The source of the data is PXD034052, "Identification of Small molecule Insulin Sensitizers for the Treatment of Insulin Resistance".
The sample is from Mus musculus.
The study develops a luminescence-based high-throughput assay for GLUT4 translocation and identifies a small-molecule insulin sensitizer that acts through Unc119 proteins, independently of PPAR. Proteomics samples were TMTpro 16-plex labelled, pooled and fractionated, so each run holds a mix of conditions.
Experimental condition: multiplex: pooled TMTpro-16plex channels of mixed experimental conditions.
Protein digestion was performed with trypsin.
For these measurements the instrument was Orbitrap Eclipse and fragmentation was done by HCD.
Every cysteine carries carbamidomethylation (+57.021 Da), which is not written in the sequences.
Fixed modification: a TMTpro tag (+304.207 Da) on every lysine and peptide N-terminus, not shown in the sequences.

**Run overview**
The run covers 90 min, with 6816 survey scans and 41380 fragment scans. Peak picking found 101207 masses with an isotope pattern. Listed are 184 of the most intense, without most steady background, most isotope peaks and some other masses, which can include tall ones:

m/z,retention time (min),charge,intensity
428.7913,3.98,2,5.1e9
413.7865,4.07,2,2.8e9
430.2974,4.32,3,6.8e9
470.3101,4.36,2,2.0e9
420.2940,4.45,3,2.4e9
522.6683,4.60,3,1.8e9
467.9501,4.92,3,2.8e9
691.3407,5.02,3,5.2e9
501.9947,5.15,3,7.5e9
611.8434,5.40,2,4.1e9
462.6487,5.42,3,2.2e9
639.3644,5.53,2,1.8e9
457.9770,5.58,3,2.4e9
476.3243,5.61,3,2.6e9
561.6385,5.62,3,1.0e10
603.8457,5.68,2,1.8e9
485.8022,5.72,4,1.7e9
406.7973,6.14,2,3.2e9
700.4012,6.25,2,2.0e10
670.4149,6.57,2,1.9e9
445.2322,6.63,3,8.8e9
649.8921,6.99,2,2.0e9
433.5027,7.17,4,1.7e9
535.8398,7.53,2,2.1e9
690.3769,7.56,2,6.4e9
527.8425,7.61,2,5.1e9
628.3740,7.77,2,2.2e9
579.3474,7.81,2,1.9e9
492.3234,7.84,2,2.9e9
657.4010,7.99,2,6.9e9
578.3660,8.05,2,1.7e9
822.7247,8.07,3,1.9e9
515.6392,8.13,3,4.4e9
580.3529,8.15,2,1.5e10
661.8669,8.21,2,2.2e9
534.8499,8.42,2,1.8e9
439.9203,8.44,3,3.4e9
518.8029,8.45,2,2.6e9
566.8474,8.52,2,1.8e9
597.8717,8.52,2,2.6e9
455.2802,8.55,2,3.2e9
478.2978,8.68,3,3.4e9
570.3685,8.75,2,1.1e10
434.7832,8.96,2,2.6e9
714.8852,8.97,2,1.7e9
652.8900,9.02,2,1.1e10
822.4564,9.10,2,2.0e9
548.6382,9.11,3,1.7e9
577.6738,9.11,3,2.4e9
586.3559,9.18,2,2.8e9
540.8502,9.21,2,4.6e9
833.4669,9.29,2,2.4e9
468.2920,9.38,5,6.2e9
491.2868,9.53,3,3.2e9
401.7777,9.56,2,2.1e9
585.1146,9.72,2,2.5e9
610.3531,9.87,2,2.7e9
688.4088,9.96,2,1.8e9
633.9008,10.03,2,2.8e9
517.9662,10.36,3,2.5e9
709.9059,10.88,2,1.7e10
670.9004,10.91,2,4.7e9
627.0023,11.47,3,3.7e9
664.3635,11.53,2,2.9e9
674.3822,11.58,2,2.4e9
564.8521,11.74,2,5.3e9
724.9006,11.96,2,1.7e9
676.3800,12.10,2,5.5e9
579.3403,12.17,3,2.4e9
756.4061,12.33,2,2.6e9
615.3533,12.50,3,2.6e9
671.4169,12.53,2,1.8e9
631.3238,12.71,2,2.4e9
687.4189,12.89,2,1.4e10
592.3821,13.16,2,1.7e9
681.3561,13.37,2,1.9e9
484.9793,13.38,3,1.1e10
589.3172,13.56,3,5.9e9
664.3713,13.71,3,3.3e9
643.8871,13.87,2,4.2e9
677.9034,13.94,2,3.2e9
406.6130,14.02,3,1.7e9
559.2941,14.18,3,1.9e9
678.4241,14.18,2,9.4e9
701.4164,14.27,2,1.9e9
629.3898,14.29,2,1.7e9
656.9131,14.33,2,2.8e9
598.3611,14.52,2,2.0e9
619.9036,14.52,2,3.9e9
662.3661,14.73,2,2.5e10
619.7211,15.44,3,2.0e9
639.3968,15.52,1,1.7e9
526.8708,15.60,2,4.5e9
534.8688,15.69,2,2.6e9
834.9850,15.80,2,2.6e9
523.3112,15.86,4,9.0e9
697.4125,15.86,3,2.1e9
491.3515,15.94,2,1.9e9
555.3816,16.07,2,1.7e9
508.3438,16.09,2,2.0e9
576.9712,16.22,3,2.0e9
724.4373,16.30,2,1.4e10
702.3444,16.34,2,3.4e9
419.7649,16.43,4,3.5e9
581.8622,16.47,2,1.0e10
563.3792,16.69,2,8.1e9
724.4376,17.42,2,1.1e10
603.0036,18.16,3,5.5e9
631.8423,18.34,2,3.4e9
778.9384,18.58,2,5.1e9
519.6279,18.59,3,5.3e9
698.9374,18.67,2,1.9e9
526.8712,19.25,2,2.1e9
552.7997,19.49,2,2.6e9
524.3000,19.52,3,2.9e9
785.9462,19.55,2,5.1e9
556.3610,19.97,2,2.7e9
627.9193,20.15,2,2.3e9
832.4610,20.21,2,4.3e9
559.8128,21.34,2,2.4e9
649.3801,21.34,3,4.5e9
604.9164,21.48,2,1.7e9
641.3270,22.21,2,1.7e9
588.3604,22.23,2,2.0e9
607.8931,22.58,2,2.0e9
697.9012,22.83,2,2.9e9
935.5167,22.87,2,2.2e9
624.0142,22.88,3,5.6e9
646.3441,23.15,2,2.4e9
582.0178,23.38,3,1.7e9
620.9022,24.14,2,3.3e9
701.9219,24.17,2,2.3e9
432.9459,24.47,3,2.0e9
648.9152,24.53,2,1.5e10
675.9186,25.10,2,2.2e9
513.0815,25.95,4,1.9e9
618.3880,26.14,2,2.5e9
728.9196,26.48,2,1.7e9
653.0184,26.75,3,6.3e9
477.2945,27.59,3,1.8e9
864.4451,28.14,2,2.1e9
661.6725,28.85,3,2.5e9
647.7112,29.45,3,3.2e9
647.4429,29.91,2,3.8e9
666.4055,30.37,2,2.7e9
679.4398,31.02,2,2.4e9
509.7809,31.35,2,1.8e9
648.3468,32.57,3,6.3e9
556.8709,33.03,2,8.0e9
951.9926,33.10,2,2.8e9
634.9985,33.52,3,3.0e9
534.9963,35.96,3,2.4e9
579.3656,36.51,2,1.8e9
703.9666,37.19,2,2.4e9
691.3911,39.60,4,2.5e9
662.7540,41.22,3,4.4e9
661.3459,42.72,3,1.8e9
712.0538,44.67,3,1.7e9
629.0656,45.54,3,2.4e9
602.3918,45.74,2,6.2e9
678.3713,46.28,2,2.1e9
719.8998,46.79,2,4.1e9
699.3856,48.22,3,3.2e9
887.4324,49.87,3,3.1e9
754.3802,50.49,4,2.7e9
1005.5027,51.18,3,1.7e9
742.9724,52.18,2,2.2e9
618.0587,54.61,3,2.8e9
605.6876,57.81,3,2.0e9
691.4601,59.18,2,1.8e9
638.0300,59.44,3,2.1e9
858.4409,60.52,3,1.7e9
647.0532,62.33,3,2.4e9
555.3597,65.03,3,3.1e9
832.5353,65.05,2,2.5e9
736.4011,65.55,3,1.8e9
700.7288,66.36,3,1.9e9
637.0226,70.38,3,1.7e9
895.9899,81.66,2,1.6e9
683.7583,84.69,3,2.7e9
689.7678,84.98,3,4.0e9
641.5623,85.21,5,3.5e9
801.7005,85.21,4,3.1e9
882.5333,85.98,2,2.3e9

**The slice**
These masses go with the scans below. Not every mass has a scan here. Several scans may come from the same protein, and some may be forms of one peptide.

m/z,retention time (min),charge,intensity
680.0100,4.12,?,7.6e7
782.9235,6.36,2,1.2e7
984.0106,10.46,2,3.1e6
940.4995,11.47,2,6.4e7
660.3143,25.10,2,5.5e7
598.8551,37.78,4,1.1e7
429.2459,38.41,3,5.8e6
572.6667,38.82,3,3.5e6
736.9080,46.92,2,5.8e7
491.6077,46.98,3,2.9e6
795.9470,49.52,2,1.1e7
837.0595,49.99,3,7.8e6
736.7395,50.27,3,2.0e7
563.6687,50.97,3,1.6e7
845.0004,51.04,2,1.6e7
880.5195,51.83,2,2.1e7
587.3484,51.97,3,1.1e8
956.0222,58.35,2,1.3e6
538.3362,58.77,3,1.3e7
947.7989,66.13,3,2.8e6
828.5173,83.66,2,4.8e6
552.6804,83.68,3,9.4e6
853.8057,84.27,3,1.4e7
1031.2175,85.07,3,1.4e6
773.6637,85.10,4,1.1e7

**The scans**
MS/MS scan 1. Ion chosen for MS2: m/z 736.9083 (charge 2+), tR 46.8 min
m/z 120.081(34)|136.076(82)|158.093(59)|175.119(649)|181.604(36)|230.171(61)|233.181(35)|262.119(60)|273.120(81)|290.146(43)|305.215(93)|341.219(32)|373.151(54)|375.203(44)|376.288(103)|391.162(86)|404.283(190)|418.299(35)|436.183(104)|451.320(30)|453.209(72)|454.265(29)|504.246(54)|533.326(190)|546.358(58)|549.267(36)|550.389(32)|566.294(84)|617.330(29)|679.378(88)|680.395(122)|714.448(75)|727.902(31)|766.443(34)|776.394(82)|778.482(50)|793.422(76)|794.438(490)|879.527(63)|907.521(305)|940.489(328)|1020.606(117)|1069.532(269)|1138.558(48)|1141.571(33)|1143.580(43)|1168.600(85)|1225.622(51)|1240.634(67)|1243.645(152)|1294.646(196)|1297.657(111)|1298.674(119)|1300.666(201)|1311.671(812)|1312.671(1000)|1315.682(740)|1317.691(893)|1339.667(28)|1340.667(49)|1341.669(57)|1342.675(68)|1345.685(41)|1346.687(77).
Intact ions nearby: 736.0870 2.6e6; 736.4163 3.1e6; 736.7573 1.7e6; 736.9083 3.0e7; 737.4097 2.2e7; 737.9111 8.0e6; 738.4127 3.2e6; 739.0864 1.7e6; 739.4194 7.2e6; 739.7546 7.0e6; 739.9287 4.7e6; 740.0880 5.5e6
Labelled peaks:
y1+: 175.119
b4+: 794.438
y7+: 940.489
b5+: 907.521
y8+: 1069.532
b2+: 533.326
b1+: 404.283
b3+: 680.395
b6+: 1020.606
y3-NH3+: 436.183
a1+: 376.288
whole tag: 305.215
y5+: 679.378
internal-EFN: 391.162
y4+: 566.294
y6-NH3+: 776.394
imm. Y: 136.076
y2-NH3+: 273.120
y6+: 793.422
y3+: 453.209
a5+: 879.527
y1-NH3+: 158.093
internal-EFN-H2O: 373.151
internal-EFNL: 504.246
internal-FNL: 375.203
y2+: 290.146
y4-NH3+: 549.267
a4+: 766.443
imm. F: 120.081
internal-NLL: 341.219
p-H2O++: 727.902
Possible sequences:
#1 VEFNLLYDR (99%)

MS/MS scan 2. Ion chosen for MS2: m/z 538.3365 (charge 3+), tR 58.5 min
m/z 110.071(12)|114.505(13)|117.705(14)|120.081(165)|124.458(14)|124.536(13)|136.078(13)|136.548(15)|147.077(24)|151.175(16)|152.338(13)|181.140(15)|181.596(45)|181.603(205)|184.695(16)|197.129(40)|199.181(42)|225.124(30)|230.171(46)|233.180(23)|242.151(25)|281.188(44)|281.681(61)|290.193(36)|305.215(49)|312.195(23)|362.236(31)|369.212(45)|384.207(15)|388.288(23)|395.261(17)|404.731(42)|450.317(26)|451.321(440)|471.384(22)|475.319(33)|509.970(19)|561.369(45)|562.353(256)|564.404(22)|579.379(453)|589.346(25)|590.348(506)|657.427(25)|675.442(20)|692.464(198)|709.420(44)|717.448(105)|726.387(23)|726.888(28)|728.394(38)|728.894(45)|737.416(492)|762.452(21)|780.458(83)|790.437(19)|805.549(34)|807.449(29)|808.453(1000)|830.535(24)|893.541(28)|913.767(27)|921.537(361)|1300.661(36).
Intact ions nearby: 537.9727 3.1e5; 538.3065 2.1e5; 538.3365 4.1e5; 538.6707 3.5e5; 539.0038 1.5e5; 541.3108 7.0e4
Labelled peaks:
b5+: 808.453
b3+: 590.348
b4+: 737.416
y2+: 579.379
y1+: 451.321
b6+: 921.537
a3+: 562.353
y3+: 692.464
imm. F: 120.081
a5+: 780.458
y2-NH3++: 281.681
whole tag: 305.215
y2-H2O+: 561.369
a4+: 709.420
y2++: 290.193
y4+: 805.549
b2+: 475.319
b1+: 362.236
a6+: 893.541
internal-LQ: 242.151
y3-NH3+: 675.442
b5-H2O+: 790.437
Possible sequences:
#1 GLDFALLQK (99%)

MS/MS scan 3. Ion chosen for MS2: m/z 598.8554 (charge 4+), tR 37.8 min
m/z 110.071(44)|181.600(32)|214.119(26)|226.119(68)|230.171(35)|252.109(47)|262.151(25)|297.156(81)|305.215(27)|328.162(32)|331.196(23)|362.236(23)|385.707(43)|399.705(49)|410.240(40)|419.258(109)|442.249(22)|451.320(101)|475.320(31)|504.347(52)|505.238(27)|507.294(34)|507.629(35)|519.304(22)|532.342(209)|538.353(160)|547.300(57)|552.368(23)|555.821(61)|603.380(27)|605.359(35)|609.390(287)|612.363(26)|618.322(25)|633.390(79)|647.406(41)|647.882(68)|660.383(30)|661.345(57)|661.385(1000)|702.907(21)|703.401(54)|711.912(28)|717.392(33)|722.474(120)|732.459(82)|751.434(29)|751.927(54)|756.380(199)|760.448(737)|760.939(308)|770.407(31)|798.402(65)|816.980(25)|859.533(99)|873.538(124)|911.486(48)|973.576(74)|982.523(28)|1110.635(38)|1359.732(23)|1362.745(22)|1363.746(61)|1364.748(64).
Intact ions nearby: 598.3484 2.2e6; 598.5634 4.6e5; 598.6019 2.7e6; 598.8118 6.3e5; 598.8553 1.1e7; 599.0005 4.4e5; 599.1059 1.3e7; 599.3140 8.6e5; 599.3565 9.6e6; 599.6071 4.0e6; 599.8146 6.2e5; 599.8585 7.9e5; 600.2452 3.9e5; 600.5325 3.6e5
Labelled peaks:
b4+: 661.385
b5+: 760.448
y3+: 609.390
b3+: 532.342
y2+: 538.353
b6+: 873.538
y4+: 722.474
b2+: 419.258
y1+: 451.320
y5+: 859.533
a5+: 732.459
internal-PQA: 297.156
a4+: 633.390
y6+: 973.576
internal-PQ: 226.119
y9++: 647.882
y7++: 555.821
internal-PQALH: 547.300
internal-PQALHN: 661.345
y11-NH3++: 751.927
y10-NH3++: 703.401
a3+: 504.347
internal-HN: 252.109
imm. H: 110.071
internal-LPQA: 410.240
y7+: 1110.635
y11+++ isotope: 507.629
y11+++: 507.294
y11-H2O++: 751.434
y10++: 711.912
whole tag: 305.215
y8++: 612.363
y12++: 816.980
b1+: 362.236
y10-H2O++: 702.907
Possible sequences:
#1 GGLEVLPQALHNHLASK (99%)

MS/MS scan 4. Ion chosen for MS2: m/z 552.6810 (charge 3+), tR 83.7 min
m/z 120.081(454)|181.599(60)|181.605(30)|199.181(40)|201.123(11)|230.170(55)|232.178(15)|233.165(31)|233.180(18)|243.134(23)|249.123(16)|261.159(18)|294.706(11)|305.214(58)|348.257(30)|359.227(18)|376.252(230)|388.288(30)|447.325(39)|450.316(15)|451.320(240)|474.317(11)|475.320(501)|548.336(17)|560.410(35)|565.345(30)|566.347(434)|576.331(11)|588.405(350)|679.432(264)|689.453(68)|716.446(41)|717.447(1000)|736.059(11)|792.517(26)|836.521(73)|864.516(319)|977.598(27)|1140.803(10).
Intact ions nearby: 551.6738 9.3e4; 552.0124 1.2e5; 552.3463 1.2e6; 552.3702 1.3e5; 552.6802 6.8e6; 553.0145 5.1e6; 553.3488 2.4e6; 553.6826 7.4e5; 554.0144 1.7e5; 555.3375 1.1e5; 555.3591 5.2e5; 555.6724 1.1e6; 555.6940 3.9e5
Labelled peaks:
b4+: 717.447
b2+: 475.320
imm. F: 120.081
y2+: 566.347
b3+: 588.405
b5+: 864.516
y3+: 679.432
y1+: 451.320
b1+: 376.252
a5+: 836.521
a4+: 689.453
whole tag: 305.214
a2+: 447.325
a3+: 560.410
internal-FL-CO: 233.165
a1+: 348.257
b6+: 977.598
y4+: 792.517
internal-IE: 243.134
internal-FL: 261.159
y2-H2O+: 548.336
Possible sequences:
#1 AVIEFLLDK (99%)

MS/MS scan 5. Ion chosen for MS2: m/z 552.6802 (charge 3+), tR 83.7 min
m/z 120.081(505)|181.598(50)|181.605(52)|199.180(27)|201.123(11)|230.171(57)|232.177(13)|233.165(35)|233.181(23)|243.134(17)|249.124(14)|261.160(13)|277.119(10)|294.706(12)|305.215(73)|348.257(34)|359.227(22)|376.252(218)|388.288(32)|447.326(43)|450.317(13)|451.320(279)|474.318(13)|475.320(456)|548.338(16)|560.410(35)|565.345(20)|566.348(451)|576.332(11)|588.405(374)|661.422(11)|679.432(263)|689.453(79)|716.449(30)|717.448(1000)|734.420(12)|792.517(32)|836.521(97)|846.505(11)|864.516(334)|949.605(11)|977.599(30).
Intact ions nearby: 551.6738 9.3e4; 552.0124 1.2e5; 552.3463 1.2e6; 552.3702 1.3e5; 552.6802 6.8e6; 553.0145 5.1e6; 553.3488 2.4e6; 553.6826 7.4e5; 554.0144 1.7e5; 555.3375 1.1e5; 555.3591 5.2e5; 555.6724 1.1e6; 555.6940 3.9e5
The same precursor as scan 4 and at about the same time. Shared peaks include scan 4's b3+, b4+, b5+, b6+, y1+, y2+, y3+ and y4+.
Labelled peaks:
b4+: 717.448
imm. F: 120.081
b2+: 475.320
y2+: 566.348
b3+: 588.405
b5+: 864.516
y1+: 451.320
y3+: 679.432
b1+: 376.252
a5+: 836.521
a4+: 689.453
whole tag: 305.215
a2+: 447.326
a3+: 560.410
internal-FL-CO: 233.165
a1+: 348.257
y4+: 792.517
b6+: 977.599
internal-IE: 243.134
y2-H2O+: 548.338
internal-EF-CO: 249.124
internal-FL: 261.160
b5-H2O+: 846.505
y3-H2O+: 661.422
a6+: 949.605
internal-EF: 277.119
Possible sequences:
#1 AVIEFLLDK (99%)

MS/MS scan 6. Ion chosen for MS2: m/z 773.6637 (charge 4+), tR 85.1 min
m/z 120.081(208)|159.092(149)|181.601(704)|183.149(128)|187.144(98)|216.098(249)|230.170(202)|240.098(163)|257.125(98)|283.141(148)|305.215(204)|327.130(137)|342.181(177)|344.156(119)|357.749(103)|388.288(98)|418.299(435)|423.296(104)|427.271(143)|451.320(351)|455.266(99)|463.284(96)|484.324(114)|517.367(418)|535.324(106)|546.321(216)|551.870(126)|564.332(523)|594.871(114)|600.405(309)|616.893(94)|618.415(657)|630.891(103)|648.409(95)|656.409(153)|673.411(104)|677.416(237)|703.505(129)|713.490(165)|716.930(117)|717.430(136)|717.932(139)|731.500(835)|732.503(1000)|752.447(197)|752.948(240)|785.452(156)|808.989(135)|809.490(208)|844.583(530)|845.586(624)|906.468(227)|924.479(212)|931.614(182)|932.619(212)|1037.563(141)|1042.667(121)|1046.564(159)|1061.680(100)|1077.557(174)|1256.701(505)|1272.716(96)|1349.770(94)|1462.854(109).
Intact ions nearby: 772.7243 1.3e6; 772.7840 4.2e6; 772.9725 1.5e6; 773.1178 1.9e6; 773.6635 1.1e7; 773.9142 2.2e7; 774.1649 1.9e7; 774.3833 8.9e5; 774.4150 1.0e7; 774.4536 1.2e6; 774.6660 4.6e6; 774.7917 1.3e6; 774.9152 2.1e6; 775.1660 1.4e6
Labelled peaks:
b3+: 564.332
y11+: 1256.701
b4+: 677.416
b6-H2O+: 906.468
b3-H2O+: 546.321
b6+: 924.479
imm. F: 120.081
whole tag: 305.215
internal-PPF: 342.181
y9+: 1046.564
y7+: 785.452
y6+: 656.409
b7+: 1037.563
y4+: 484.324
internal-PPFI: 455.266
b2+: 463.284
Possible sequences:
#1 SATLCSLPSCPPFIPLNFEATPIVR (90%)

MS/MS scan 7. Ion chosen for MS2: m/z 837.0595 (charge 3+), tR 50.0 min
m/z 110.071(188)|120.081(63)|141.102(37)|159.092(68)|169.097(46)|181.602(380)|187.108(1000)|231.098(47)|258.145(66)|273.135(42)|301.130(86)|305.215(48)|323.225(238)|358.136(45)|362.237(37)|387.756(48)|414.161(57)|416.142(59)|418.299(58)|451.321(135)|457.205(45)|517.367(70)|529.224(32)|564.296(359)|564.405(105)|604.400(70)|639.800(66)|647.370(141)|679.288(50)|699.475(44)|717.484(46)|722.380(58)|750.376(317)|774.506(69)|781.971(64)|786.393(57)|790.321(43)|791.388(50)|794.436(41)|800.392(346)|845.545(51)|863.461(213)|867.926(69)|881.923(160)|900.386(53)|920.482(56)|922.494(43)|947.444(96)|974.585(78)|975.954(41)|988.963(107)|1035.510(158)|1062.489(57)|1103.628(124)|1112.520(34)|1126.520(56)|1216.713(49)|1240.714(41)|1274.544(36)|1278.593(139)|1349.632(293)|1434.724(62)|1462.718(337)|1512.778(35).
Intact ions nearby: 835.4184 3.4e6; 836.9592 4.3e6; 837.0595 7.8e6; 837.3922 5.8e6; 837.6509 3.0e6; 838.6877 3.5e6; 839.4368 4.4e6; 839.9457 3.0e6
Labelled peaks:
y2+: 187.108
b3+: 564.296
b12++: 800.392
b11+: 1462.718
b4+: 750.376
b10+: 1349.632
b5+: 863.461
imm. H: 110.071
b13++: 881.923
b7+: 1035.510
b9+: 1278.593
b15-H2O++: 988.963
b14++: 947.444
internal-HY: 301.130
imm. W: 159.092
y3+: 258.145
a11+: 1434.724
internal-GDQD: 416.142
a4+: 722.380
b16++: 1062.489
b6+: 920.482
b17++: 1126.520
b12-H2O++: 791.388
whole tag: 305.215
internal-TE: 231.098
y2-H2O+: 169.097
internal-HY-CO: 273.135
b1+: 362.237
Possible sequences:
#1 GSDWLGDQDAIHYMTEQAPA (99%)

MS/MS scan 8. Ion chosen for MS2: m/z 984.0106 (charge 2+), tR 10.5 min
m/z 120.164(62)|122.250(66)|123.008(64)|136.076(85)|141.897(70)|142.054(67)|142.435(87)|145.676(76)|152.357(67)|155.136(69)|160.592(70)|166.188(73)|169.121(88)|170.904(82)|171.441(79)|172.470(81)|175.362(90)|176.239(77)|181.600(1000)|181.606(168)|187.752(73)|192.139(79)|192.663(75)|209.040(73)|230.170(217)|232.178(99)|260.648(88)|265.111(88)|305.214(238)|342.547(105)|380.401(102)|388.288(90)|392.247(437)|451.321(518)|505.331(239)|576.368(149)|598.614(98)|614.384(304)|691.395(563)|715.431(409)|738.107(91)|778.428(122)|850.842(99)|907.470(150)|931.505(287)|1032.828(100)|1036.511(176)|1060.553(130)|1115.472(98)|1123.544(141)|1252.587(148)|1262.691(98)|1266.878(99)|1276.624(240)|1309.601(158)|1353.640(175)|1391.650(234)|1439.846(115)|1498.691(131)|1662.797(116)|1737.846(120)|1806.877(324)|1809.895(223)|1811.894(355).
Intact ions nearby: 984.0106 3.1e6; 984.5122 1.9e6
Labelled peaks:
b4+: 691.395
y1+: 451.321
b1+: 392.247
y3+: 715.431
y2+: 614.384
y5+: 931.505
y8+: 1276.624
b2+: 505.331
whole tag: 305.214
y9+: 1391.650
b7+: 1036.511
b10+: 1353.640
b6+: 907.470
b3+: 576.368
b9+: 1252.587
b8+: 1123.544
b11-H2O+: 1498.691
y6+: 1060.553
b5+: 778.428
imm. Y: 136.076
Possible sequences:
#1 SIADSEESETYK (99%)

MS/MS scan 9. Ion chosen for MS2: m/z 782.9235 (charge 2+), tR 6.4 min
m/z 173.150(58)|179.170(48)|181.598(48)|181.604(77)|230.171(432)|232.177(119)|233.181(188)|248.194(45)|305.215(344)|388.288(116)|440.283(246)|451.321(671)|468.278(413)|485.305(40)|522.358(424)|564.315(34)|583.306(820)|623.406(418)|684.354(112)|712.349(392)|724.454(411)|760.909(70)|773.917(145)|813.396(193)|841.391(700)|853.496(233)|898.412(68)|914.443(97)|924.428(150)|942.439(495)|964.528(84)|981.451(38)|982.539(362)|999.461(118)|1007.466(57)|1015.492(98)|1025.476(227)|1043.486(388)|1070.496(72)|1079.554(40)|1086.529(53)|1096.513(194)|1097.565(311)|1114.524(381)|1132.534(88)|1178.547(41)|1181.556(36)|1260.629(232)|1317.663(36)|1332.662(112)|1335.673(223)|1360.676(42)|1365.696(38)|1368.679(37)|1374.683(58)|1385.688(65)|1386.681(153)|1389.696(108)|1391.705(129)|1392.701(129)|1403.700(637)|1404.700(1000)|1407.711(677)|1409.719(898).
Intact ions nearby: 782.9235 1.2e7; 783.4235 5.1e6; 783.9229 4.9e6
Labelled peaks:
b2+: 583.306
b4+: 841.391
y1+: 451.321
b5+: 942.439
y2+: 522.358
y3+: 623.406
b1+: 468.278
y4+: 724.454
b3+: 712.349
b6+: 1043.486
b7+: 1114.524
y6+: 982.539
whole tag: 305.215
y7+: 1097.565
a1+: 440.283
y5+: 853.496
b6-H2O+: 1025.476
b7-H2O+: 1096.513
a4+: 813.396
b5-H2O+: 924.428
p-H2O++: 773.917
a3+: 684.354
a6+: 1015.492
a5+: 914.443
y6-H2O+: 964.528
a7+: 1086.529
y7-H2O+: 1079.554
Possible sequences:
#1 YDEETTAK (99%)

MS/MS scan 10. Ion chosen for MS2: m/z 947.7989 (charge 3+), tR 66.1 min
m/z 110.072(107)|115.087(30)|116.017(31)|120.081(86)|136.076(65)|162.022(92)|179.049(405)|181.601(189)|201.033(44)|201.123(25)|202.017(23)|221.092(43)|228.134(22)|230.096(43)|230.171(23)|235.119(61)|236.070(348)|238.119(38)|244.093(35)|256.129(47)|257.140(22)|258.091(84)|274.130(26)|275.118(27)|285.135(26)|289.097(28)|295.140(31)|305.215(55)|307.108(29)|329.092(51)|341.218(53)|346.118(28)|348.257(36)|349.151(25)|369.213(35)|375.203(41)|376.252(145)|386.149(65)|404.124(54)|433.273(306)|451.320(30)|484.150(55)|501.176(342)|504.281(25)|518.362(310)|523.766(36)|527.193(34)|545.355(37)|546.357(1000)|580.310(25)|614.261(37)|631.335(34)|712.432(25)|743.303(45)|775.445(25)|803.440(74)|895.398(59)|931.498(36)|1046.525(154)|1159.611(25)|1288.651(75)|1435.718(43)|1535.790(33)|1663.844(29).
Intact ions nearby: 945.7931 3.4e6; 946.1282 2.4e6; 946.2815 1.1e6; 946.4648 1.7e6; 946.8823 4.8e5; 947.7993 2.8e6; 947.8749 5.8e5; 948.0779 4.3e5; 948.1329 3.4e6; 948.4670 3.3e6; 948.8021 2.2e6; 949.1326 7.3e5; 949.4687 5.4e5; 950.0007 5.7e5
Labelled peaks:
b3+: 546.357
y1+: 179.049
y2+: 236.070
internal-PCQD: 501.176
a3+: 518.362
b2+: 433.273
b7+: 1046.525
b1+: 376.252
imm. H: 110.072
imm. F: 120.081
internal-PC: 258.091
b9+: 1288.651
b5+: 803.440
imm. Y: 136.076
internal-PCQ: 386.149
internal-HP: 235.119
y9+: 895.398
whole tag: 305.215
internal-CQD: 404.124
internal-PTG: 256.129
internal-PCQDLE: 743.303
internal-PC-CO: 230.096
b10+: 1435.718
internal-YG: 221.092
internal-FVQ: 375.203
internal-PTG-H2O: 238.119
internal-PCQDL: 614.261
a1+: 348.257
b6+: 931.498
internal-PTGI: 369.213
internal-QD: 244.093
y5+: 527.193
y3+: 307.108
y4-H2O+: 346.118
y3-H2O+: 289.097
internal-FH: 285.135
internal-YGAG: 349.151
a5+: 775.445
b8+: 1159.611
internal-FH-CO: 257.140
internal-VQ: 228.134
Possible sequences:
#1 AGLPCQDLEFVQFHPTGIYGAGC (99%)

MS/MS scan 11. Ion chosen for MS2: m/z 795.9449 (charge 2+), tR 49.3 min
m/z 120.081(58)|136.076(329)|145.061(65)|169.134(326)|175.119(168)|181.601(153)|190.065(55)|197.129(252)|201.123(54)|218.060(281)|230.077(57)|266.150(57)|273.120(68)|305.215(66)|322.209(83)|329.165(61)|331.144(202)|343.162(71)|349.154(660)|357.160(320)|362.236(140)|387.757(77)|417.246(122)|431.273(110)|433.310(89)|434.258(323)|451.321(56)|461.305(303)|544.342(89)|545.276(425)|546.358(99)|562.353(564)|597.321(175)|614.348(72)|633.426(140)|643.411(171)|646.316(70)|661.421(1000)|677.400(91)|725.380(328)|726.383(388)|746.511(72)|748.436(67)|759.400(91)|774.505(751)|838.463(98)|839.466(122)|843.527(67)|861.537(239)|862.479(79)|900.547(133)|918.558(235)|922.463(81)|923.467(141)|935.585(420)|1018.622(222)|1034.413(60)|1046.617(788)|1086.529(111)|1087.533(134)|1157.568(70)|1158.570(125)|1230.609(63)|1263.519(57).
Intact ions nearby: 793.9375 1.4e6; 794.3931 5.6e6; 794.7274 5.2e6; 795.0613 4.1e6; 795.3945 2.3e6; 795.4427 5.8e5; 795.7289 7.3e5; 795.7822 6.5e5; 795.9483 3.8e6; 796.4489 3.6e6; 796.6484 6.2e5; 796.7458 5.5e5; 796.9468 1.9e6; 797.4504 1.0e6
Labelled peaks:
b4+: 661.421
b8+: 1046.617
b5+: 774.505
y3+: 349.154
b3+: 562.353
y5+: 545.276
internal-PV-CO: 169.134
internal-PVC: 357.160
b2+: 461.305
internal-CG: 218.060
internal-PV: 197.129
b6+: 861.537
b7+: 918.558
a8+: 1018.622
y3-H2O+: 331.144
b4-H2O+: 643.411
b1+: 362.236
a4+: 633.426
b7-H2O+: 900.547
b3-H2O+: 544.342
a2+: 433.310
a5+: 746.511
internal-SGQ: 273.120
b6-H2O+: 843.527
whole tag: 305.215
internal-SG: 145.061
internal-CG-CO: 190.065
internal-VT: 201.123
Possible sequences:
#1 GVTVLSGQPVCGL (99%)

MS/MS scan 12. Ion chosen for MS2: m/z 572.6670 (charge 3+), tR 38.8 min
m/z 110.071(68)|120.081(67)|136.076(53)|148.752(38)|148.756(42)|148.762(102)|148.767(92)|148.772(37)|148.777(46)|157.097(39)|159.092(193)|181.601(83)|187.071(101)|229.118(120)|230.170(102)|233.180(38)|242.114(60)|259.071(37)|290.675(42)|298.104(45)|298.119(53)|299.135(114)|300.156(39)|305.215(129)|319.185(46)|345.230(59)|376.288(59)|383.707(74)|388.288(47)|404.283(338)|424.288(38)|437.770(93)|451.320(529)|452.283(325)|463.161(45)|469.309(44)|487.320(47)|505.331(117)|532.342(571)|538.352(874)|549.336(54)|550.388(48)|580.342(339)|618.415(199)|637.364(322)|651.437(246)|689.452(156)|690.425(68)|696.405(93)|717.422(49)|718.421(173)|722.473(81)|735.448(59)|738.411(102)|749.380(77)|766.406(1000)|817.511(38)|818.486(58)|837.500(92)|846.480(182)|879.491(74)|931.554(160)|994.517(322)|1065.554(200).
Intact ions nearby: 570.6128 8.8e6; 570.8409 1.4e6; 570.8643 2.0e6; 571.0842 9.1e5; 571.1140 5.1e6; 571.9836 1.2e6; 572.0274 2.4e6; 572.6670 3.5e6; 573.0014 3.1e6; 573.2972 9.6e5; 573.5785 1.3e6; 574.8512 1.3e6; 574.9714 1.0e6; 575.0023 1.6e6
Labelled peaks:
b4+: 766.406
y2+: 538.352
y1+: 451.320
b2+: 580.342
b1+: 452.283
b6+: 994.517
b3+: 637.364
y3+: 651.437
b7+: 1065.554
whole tag: 305.215
internal-ID: 229.118
a4+: 738.411
internal-GE: 187.071
y5+: 837.500
y4+: 722.473
b4-NH3+: 749.380
b5+: 879.491
imm. F: 120.081
internal-GEI: 300.156
a1+: 424.288
Possible sequences:
#1 FQGEIDALSK (99%)

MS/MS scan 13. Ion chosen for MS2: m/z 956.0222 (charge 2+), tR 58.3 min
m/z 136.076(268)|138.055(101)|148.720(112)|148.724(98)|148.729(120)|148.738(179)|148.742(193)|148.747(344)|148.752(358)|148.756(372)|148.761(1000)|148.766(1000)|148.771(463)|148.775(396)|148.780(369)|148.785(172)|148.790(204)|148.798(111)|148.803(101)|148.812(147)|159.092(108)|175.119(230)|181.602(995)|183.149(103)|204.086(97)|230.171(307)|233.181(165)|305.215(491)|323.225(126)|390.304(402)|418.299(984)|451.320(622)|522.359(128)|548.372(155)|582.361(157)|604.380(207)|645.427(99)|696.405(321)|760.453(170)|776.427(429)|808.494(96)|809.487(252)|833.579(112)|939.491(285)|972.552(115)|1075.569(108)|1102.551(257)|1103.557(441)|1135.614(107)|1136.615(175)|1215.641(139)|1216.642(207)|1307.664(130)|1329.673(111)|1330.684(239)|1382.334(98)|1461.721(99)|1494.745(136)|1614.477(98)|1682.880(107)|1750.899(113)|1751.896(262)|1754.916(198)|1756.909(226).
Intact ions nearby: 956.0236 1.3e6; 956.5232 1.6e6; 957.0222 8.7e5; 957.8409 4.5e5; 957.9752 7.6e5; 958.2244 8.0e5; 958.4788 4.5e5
Labelled peaks:
b1+: 418.299
y1+: 451.320
whole tag: 305.215
b4+: 776.427
a1+: 390.304
y3+: 696.405
b5+: 939.491
imm. Y: 136.076
b6+: 1102.551
y4+: 809.487
b2+: 604.380
b7+ isotope: 1216.642
y2+: 582.361
b7+: 1215.641
y8+: 1307.664
y5+: 972.552
b8+: 1329.673
imm. W: 159.092
y6+: 1135.614
Possible sequences:
#1 LWGDYYINMK (99%)

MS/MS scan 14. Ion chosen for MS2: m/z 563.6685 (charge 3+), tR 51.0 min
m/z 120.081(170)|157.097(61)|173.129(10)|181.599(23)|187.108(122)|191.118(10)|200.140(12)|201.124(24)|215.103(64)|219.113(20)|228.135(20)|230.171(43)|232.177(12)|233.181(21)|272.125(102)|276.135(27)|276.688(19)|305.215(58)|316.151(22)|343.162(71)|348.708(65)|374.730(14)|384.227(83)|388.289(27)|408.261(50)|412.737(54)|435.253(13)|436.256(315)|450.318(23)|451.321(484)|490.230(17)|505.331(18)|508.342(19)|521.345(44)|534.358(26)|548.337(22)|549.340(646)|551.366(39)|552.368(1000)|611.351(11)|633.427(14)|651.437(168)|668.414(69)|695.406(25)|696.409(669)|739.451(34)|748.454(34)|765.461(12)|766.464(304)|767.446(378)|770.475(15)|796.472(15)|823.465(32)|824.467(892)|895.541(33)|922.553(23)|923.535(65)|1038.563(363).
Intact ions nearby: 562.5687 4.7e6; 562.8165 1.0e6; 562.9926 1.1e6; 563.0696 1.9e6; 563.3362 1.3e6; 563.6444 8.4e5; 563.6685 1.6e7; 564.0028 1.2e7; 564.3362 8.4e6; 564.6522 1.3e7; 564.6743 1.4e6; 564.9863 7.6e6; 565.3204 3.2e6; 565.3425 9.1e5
Labelled peaks:
y2+: 552.368
b5+: 824.467
b3+: 696.409
b2+: 549.340
y1+: 451.321
b4+: 767.446
b7+: 1038.563
b1+: 436.256
y4+: 766.464
imm. F: 120.081
y3+: 651.437
internal-VD-CO: 187.108
internal-GVD: 272.125
internal-AGVD: 343.162
a3+: 668.414
b6+: 923.535
internal-VD: 215.103
internal-GV: 157.097
whole tag: 305.215
a1+: 408.261
a2+: 521.345
a4+: 739.451
y4-H2O+: 748.454
a6+: 895.541
internal-FAG: 276.135
y2-H2O+: 534.358
internal-VT: 201.124
y6+: 922.553
internal-DVT: 316.151
internal-AGV: 228.135
internal-FA: 219.113
y2++: 276.688
a5+: 796.472
y3-H2O+: 633.427
y4-H2O++: 374.730
internal-VT-CO: 173.129
internal-FA-CO: 191.118
Possible sequences:
#1 MIFAGVDVTK (99%)

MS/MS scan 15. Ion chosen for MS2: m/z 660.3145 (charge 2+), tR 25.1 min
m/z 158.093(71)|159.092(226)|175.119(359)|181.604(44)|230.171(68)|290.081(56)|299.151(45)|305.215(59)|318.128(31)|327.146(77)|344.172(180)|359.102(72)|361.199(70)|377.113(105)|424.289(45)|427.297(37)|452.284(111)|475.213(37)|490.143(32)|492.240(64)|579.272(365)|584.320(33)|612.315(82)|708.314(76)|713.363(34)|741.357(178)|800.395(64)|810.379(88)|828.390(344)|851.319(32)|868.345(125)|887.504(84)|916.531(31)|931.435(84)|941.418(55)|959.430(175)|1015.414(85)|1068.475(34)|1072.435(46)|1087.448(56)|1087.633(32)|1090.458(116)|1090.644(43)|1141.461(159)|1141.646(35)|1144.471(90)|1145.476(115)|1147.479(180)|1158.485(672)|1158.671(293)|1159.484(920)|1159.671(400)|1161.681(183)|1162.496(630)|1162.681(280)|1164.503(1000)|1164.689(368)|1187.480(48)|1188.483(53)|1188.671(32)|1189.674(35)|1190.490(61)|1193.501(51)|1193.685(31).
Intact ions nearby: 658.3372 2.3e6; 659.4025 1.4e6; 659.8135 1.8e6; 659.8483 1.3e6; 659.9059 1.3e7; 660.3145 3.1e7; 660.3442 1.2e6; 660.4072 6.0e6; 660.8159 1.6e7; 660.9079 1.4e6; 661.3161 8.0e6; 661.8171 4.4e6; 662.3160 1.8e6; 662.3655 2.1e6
Labelled peaks:
y4+: 579.272
y1+: 175.119
b4+: 828.390
imm. W: 159.092
y2-NH3+: 344.172
b3+: 741.357
b5+: 959.430
y6+: 868.345
b1+: 452.284
internal-CES: 377.113
b4-H2O+: 810.379
a5+: 931.435
b2+: 612.315
y5+: 708.314
internal-CES-H2O: 359.102
y1-NH3+: 158.093
y2+: 361.199
a4+: 800.395
y3+: 492.240
whole tag: 305.215
b5-H2O+: 941.418
a1+: 424.289
y3-NH3+: 475.213
a3+: 713.363
a2+: 584.320
y6-NH3+: 851.319
Possible sequences:
#1 FCESMWR (99%)

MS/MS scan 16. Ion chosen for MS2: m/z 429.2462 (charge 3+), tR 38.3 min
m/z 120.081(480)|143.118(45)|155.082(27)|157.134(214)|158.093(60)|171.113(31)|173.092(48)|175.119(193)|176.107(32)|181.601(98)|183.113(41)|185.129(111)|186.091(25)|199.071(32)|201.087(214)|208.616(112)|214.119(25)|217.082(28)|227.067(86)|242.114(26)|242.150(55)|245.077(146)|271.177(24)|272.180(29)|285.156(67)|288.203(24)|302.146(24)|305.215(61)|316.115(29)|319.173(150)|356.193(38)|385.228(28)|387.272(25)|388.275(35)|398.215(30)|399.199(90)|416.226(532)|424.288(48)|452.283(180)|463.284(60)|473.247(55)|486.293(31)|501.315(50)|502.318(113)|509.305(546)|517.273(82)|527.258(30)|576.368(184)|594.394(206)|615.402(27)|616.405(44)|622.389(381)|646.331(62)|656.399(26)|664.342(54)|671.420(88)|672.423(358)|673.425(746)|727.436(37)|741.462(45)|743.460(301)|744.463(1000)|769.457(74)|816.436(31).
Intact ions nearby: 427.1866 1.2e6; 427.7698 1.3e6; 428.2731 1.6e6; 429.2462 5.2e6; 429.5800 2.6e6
Labelled peaks:
b2+: 509.305
y4+: 416.226
imm. F: 120.081
b3+: 622.389
a3+: 594.394
y1+: 175.119
b1+: 452.283
y3+: 319.173
y4++: 208.616
y4-NH3+: 399.199
y5+: 517.273
b4+: 769.457
y6-H2O+: 646.331
whole tag: 305.215
y1-NH3+: 158.093
y6+: 664.342
a1+: 424.288
a4+: 741.462
internal-GL-CO: 143.118
y8-H2O+: 816.436
internal-GL: 171.113
y4-H2O+: 398.215
internal-PG: 155.082
internal-PGS: 242.114
y3-NH3+: 302.146
Possible sequences:
#1 FGLFTPGSR (99%)

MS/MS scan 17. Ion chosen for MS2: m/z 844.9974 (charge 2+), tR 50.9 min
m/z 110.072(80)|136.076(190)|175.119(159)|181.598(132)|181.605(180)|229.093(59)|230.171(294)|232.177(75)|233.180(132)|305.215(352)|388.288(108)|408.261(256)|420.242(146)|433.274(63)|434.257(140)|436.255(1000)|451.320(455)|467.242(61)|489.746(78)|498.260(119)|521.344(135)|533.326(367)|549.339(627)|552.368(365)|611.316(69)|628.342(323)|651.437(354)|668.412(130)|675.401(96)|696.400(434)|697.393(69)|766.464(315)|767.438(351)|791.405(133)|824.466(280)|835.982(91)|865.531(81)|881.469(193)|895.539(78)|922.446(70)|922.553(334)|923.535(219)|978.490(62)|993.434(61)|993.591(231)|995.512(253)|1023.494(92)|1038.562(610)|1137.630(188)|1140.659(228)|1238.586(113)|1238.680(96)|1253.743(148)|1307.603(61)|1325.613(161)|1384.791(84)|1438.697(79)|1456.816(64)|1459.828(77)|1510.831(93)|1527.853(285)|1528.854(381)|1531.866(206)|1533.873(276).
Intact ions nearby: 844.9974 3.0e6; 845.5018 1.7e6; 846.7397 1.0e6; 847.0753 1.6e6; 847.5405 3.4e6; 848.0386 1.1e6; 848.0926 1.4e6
The same neutral mass as scan 14, in a different charge state and at about the same time. Recurring here: scan 14's b5+, b6+, b7+, y1+, y2+, y3+, y4+ and y6+.
Labelled peaks:
b1+: 436.255
b2+: 549.339
b7+: 1038.562
y1+: 451.320
y2+: 552.368
y3+: 651.437
whole tag: 305.215
b4+: 767.438
y6+: 922.553
y4+: 766.464
b5+: 824.466
a1+: 408.261
y7+: 993.591
y8+: 1140.659
b6+: 923.535
b8+: 1137.630
y9+: 1253.743
a2+: 521.344
a3+: 668.412
b9+: 1238.680
y5+: 865.531
a6+: 895.539
y5++: 433.274
Possible sequences:
#1 MIFAGVDVTK (99%)

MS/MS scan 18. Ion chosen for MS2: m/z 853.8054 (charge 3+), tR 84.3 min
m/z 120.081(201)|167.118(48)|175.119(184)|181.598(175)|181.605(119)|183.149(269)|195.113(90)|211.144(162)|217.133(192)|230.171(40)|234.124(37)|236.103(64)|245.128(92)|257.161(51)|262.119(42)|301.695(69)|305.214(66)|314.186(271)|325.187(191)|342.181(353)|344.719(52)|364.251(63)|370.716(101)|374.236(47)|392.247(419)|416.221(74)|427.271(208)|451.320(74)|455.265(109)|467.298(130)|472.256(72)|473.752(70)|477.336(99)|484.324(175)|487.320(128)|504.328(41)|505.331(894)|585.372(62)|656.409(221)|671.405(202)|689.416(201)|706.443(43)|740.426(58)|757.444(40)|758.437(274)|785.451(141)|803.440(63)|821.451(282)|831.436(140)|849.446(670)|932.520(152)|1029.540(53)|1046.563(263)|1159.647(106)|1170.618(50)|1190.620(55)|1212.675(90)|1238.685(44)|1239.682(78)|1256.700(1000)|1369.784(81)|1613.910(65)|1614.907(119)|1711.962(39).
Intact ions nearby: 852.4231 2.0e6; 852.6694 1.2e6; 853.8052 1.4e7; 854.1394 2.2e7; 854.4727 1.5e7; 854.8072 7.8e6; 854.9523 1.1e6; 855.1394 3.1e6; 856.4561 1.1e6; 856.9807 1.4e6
Against scan 6, this peptide measures about 532.23 Da lighter. Shared peaks include that scan's y4+, y6+, y7+, y9+ and y11+. Moved by the same mass: scan 6's b6+ to 392.247 (b1+ here), b7+ to 505.331 (b2+ here).
Labelled peaks:
y11+: 1256.700
b2+: 505.331
b5+: 849.446
b1+: 392.247
internal-PPF: 342.181
a5+: 821.451
internal-LP-CO: 183.149
y9+: 1046.563
y6+: 656.409
b4-H2O+: 671.405
imm. F: 120.081
b4+: 689.416
internal-PF-CO: 217.133
internal-PLN: 325.187
y1+: 175.119
y4+: 484.324
internal-LP: 211.144
y8+: 932.520
y7+: 785.451
b5-H2O+: 831.436
y4-NH3+: 467.298
b2-H2O+: 487.320
y14+ isotope: 1614.907
internal-PPFI: 455.265
y10+: 1159.647
a2+: 477.336
internal-PF: 245.128
internal-PP: 195.113
y12+: 1369.784
y11-NH3+: 1239.682
internal-PLNF: 472.256
whole tag: 305.214
y14+: 1613.910
a1+: 364.251
y5+: 585.372
b8+: 1190.620
y9-NH3+: 1029.540
y2-NH3+: 257.161
internal-PP-CO: 167.118
y11-H2O+: 1238.685
internal-NF: 262.119
internal-NF-CO: 234.124
Possible sequences:
#1 SLPSCPPFIPLNFEATPIVR (99%)

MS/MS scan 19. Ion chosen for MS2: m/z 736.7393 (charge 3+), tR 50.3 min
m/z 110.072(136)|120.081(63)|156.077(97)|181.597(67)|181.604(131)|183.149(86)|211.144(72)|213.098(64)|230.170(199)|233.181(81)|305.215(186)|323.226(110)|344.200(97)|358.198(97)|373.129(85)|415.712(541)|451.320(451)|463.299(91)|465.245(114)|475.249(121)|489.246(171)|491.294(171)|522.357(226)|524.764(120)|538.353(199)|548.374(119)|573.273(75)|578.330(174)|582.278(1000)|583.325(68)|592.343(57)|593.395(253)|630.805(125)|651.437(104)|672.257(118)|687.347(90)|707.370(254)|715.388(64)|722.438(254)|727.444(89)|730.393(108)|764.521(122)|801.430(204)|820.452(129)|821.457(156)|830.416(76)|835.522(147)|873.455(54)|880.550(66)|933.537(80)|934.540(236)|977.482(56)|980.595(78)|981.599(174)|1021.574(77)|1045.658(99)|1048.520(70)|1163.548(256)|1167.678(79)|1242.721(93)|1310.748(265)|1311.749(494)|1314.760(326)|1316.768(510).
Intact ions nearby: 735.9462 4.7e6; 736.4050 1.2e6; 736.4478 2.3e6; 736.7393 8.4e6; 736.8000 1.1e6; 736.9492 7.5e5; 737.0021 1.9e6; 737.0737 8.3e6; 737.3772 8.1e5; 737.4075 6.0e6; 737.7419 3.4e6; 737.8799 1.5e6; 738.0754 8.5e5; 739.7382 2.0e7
Labelled peaks:
b7++: 582.278
b4++: 415.712
y1+: 451.320
b7+: 1163.548
y4+: 722.438
y3+: 593.395
y2+: 522.357
whole tag: 305.215
b2+: 578.330
b5++: 489.246
y5+: 835.522
imm. H: 110.072
b8++: 630.805
b6++: 524.764
b1+: 465.245
y7+: 1045.658
b3++: 358.198
b9++: 687.347
internal-PL-CO: 183.149
b4+: 830.416
b7-H2O++: 573.273
internal-PL: 211.144
b6+: 1048.520
b3+: 715.388
imm. F: 120.081
b5+: 977.482
Possible sequences:
#1 CLHDFADPLLEAAK (99%)

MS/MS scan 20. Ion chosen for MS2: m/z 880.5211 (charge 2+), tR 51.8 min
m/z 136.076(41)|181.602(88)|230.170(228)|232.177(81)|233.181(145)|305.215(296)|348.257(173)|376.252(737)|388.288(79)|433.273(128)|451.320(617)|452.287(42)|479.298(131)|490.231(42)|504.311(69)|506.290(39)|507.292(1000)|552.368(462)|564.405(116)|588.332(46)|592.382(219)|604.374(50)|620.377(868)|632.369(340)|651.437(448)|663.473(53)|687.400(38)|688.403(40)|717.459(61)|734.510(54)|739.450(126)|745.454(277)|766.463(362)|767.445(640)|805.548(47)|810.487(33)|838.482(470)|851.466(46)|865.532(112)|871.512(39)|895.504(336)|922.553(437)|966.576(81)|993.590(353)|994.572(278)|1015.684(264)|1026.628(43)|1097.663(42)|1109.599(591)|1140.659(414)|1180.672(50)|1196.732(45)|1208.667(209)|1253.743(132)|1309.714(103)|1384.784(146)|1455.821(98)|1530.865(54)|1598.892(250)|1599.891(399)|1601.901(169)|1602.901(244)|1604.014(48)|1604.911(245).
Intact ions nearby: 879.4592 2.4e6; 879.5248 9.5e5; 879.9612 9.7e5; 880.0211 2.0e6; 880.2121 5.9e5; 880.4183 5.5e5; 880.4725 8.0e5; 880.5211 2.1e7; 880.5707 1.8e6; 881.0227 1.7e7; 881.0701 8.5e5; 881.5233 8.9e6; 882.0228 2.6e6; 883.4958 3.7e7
Relative to scan 14, this peptide measures about 71.04 Da heavier. The peaks in common include scan 14's y1+, y2+, y3+, y4+ and y6+. Shifted by that mass: scan 14's b1+ to 507.292 (b2+ here), b2+ to 620.377 (b3+ here), b3+ to 767.445 (b4+ here), b4+ to 838.482 (b5+ here), b5+ to 895.504 (b6+ here).
Labelled peaks:
b2+: 507.292
b3+: 620.377
b1+: 376.252
b4+: 767.445
y1+: 451.320
b8+: 1109.599
b5+: 838.482
y2+: 552.368
y3+: 651.437
y6+: 922.553
y8+: 1140.659
y4+: 766.463
y7+: 993.590
b6+: 895.504
whole tag: 305.215
b7+: 994.572
a3+: 592.382
b9+: 1208.667
a1+: 348.257
y10+: 1384.784
y9+: 1253.743
a2+: 479.298
y5++: 433.273
a4+: 739.450
y5+: 865.532
b10+: 1309.714
a7+: 966.576
a9+: 1180.672
p-H2O++: 871.512
a5+: 810.487
Possible sequences:
#1 AMIFAGVDVTK (99%)

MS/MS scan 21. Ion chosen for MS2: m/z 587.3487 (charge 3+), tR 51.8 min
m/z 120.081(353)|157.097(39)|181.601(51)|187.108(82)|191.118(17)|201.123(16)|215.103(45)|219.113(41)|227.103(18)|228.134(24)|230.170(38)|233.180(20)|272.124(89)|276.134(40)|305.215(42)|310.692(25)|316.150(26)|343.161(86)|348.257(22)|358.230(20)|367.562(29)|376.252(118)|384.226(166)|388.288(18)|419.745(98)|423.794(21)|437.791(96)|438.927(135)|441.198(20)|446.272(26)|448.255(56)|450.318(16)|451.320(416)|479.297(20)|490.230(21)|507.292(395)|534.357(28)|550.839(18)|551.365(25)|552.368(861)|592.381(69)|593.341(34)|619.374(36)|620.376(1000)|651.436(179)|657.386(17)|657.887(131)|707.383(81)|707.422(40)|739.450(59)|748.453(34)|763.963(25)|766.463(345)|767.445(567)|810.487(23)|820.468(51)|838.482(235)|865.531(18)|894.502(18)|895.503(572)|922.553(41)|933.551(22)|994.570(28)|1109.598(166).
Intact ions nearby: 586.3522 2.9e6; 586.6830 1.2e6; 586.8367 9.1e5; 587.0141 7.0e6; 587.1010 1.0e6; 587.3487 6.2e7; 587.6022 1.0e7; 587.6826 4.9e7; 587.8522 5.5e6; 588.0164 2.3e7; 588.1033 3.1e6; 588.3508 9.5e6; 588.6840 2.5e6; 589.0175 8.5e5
The same neutral mass as scan 20, in a different charge state and at about the same time. The peaks in common include scan 20's b7+, b8+, y1+, y2+, y3+, y4+, y5+ and y6+.
Labelled peaks:
b3+: 620.376
y2+: 552.368
b6+: 895.503
b4+: 767.445
y1+: 451.320
b2+: 507.292
imm. F: 120.081
y4+: 766.463
b5+: 838.482
y3+: 651.436
b8+: 1109.598
b1+: 376.252
internal-GVD: 272.124
internal-AGVD: 343.161
internal-VD-CO: 187.108
a3+: 592.381
a4+: 739.450
b5-H2O+: 820.468
internal-VD: 215.103
whole tag: 305.215
internal-FA: 219.113
y6+: 922.553
internal-FAG: 276.134
internal-GV: 157.097
y4-H2O+: 748.453
y2-H2O+: 534.357
b7+: 994.570
internal-DVT: 316.150
internal-AGV: 228.134
a5+: 810.487
a1+: 348.257
a2+: 479.297
y5+: 865.531
internal-FA-CO: 191.118
internal-VT: 201.123
Possible sequences:
#1 AMIFAGVDVTK (99%)

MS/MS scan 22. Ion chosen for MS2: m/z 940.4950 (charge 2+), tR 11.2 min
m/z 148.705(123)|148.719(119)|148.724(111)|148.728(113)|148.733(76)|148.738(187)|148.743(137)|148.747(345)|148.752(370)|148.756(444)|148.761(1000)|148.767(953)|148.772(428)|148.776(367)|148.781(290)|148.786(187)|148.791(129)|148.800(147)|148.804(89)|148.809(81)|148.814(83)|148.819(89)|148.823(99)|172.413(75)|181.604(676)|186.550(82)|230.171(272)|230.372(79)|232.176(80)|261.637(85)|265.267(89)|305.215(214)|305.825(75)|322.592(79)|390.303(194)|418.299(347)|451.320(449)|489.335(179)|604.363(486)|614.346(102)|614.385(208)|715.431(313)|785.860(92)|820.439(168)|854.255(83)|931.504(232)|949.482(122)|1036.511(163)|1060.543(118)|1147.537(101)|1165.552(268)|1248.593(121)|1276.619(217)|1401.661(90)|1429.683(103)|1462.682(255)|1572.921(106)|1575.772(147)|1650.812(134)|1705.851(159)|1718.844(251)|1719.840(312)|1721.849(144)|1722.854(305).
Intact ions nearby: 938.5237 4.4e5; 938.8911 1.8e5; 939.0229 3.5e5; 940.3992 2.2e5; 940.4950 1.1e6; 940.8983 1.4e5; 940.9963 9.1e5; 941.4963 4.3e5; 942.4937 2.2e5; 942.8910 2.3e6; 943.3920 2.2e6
Against scan 8, this peptide measures about 87.03 Da lighter. Shared peaks include scan 8's y1+, y2+, y3+, y5+, y6+ and y8+. Shifted by that mass: that scan's b2+ to 418.299 (b1+ here), b3+ to 489.335 (b2+ here), b4+ to 604.363 (b3+ here), b6+ to 820.439 (b5+ here), b7+ to 949.482 (b6+ here).
Labelled peaks:
b3+: 604.363
y1+: 451.320
b1+: 418.299
y3+: 715.431
b8+: 1165.552
y10+: 1462.682
y5+: 931.504
y8+: 1276.619
whole tag: 305.215
y2+: 614.385
a1+: 390.303
b2+: 489.335
b5+: 820.439
b7+: 1036.511
b6+: 949.482
b9-H2O+: 1248.593
y6+: 1060.543
b10+: 1429.683
b8-H2O+: 1147.537
Possible sequences:
#1 IADSEESETYK (99%)

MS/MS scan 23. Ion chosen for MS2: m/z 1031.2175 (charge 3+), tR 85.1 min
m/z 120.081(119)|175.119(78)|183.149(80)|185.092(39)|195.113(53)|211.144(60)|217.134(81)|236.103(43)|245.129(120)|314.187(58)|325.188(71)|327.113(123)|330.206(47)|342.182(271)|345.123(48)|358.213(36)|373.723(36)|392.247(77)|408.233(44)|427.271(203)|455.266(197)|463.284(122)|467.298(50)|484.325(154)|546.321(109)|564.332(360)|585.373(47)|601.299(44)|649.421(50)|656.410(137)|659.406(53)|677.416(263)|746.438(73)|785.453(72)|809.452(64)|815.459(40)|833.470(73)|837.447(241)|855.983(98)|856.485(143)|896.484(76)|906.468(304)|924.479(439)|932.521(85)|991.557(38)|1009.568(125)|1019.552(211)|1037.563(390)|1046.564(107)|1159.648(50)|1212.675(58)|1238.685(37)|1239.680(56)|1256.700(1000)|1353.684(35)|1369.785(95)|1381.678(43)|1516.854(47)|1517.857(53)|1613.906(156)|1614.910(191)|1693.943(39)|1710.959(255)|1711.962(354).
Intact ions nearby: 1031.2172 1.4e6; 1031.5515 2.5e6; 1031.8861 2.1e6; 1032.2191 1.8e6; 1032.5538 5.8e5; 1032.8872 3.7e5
Same neutral mass as scan 6, at another charge and at about the same time. Shared peaks include that scan's b4+, b6+, b7+, y4+, y6+, y7+, y9+ and y11+.
Labelled peaks:
y11+: 1256.700
b6+: 924.479
b7+: 1037.563
b3+: 564.332
y15+ isotope: 1711.962
b6-H2O+: 906.468
internal-PPF: 342.182
b4+: 677.416
y15+: 1710.959
b5+: 837.447
b7-H2O+: 1019.552
internal-PPFI: 455.266
y14+ isotope: 1614.910
y14+: 1613.906
y4+: 484.325
y15++ isotope: 856.485
y6+: 656.410
a7+: 1009.568
internal-PSC-H2O: 327.113
b2+: 463.284
internal-PF: 245.129
imm. F: 120.081
b3-H2O+: 546.321
y9+: 1046.564
y15++: 855.983
y12+: 1369.785
y8+: 932.521
internal-PF-CO: 217.134
internal-LP-CO: 183.149
y1+: 175.119
b1+: 392.247
a6+: 896.484
y7+: 785.453
internal-PLN: 325.188
a5+: 809.452
internal-LP: 211.144
y11-NH3+: 1239.680
internal-PP: 195.113
b4-H2O+: 659.406
y13+ isotope: 1517.857
a4+: 649.421
y10+: 1159.648
y4-NH3+: 467.298
internal-PSC: 345.123
y13+: 1516.854
y5+: 585.373
internal-PLNFE: 601.299
b10+: 1381.678
internal-PS: 185.092
y15-NH3+: 1693.943
y11-H2O+: 1238.685
internal-PFI: 358.213
a10+: 1353.684
Possible sequences:
#1 SATLCSLPSCPPFIPLNFEATPIVR (99%)

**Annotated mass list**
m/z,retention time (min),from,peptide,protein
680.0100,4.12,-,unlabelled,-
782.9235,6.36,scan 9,YDEETTAK,Cux1
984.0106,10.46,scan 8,SIADSEESETYK,Rtf2
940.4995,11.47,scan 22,IADSEESETYK,Rtf2
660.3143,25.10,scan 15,FCESMWR,Cers5 (or a close relative)
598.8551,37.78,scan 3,GGLEVLPQALHNHLASK,Ppox
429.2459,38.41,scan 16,FGLFTPGSR,Cpox
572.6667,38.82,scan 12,FQGEIDALSK,Cux1
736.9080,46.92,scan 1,VEFNLLYDR,Cpox
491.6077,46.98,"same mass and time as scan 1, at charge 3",VEFNLLYDR,Cpox
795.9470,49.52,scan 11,GVTVLSGQPVCGL,Ppox
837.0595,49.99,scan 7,GSDWLGDQDAIHYMTEQAPA,Sdha
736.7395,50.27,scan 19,CLHDFADPLLEAAK,Cers5
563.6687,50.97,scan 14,MIFAGVDVTK,Sdha
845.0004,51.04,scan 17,MIFAGVDVTK,Sdha
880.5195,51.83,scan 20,AMIFAGVDVTK,Sdha
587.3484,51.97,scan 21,AMIFAGVDVTK,Sdha
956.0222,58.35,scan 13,LWGDYYINMK,Efl1
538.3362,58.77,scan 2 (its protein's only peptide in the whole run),GLDFALLQK,Ik (rests on one peptide)
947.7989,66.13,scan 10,AGLPCQDLEFVQFHPTGIYGAGC,Sdha
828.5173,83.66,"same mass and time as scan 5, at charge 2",AVIEFLLDK,Rtf2
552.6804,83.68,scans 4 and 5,AVIEFLLDK,Rtf2
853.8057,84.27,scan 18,SLPSCPPFIPLNFEATPIVR,Efl1
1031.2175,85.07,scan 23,SATLCSLPSCPPFIPLNFEATPIVR,Efl1
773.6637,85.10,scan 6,SATLCSLPSCPPFIPLNFEATPIVR,Efl1

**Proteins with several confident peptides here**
- Scans 1 and 16: 2 peptides of Oxygen-dependent coproporphyrinogen-III oxidase, mitochondrial (Cpox, P36552). These scans cover residues 382-390 and 394-402 of its 443 residues.
- Scans 3 and 11: 2 peptides of Protoporphyrinogen oxidase (Ppox, P51175). These scans cover residues 231-260 of its 477 residues.
- Scans 4, 5, 8 and 22: 3 peptides of Replication termination factor 2 (Rtf2, Q99K95). These scans cover residues 61-69 and 269-280 of its 307 residues.
- Scans 6, 13, 18 and 23: 3 peptides of Elongation factor-like GTPase 1 (Efl1, Q8C0D5). These scans cover residues 267-276 and 595-619 of its 1127 residues.
- Scans 7, 10, 14, 17, 20 and 21: 4 peptides of Succinate dehydrogenase [ubiquinone] flavoprotein subunit, mitochondrial (Sdha, Q8K2B3). These scans cover residues 129-148, 283-305 and 387-397 of its 664 residues.
- Scans 9 and 12: 2 peptides of Homeobox protein cut-like 1 (Cux1, P53564). These scans cover residues 60-69 and 218-225 of its 1515 residues.
- Scans 15 and 19: 2 peptides of Ceramide synthase 5 (Cers5, Q9D6K9). These scans cover residues 141-147 and 245-258 of its 414 residues. 1 of the peptides could also come from a close relative.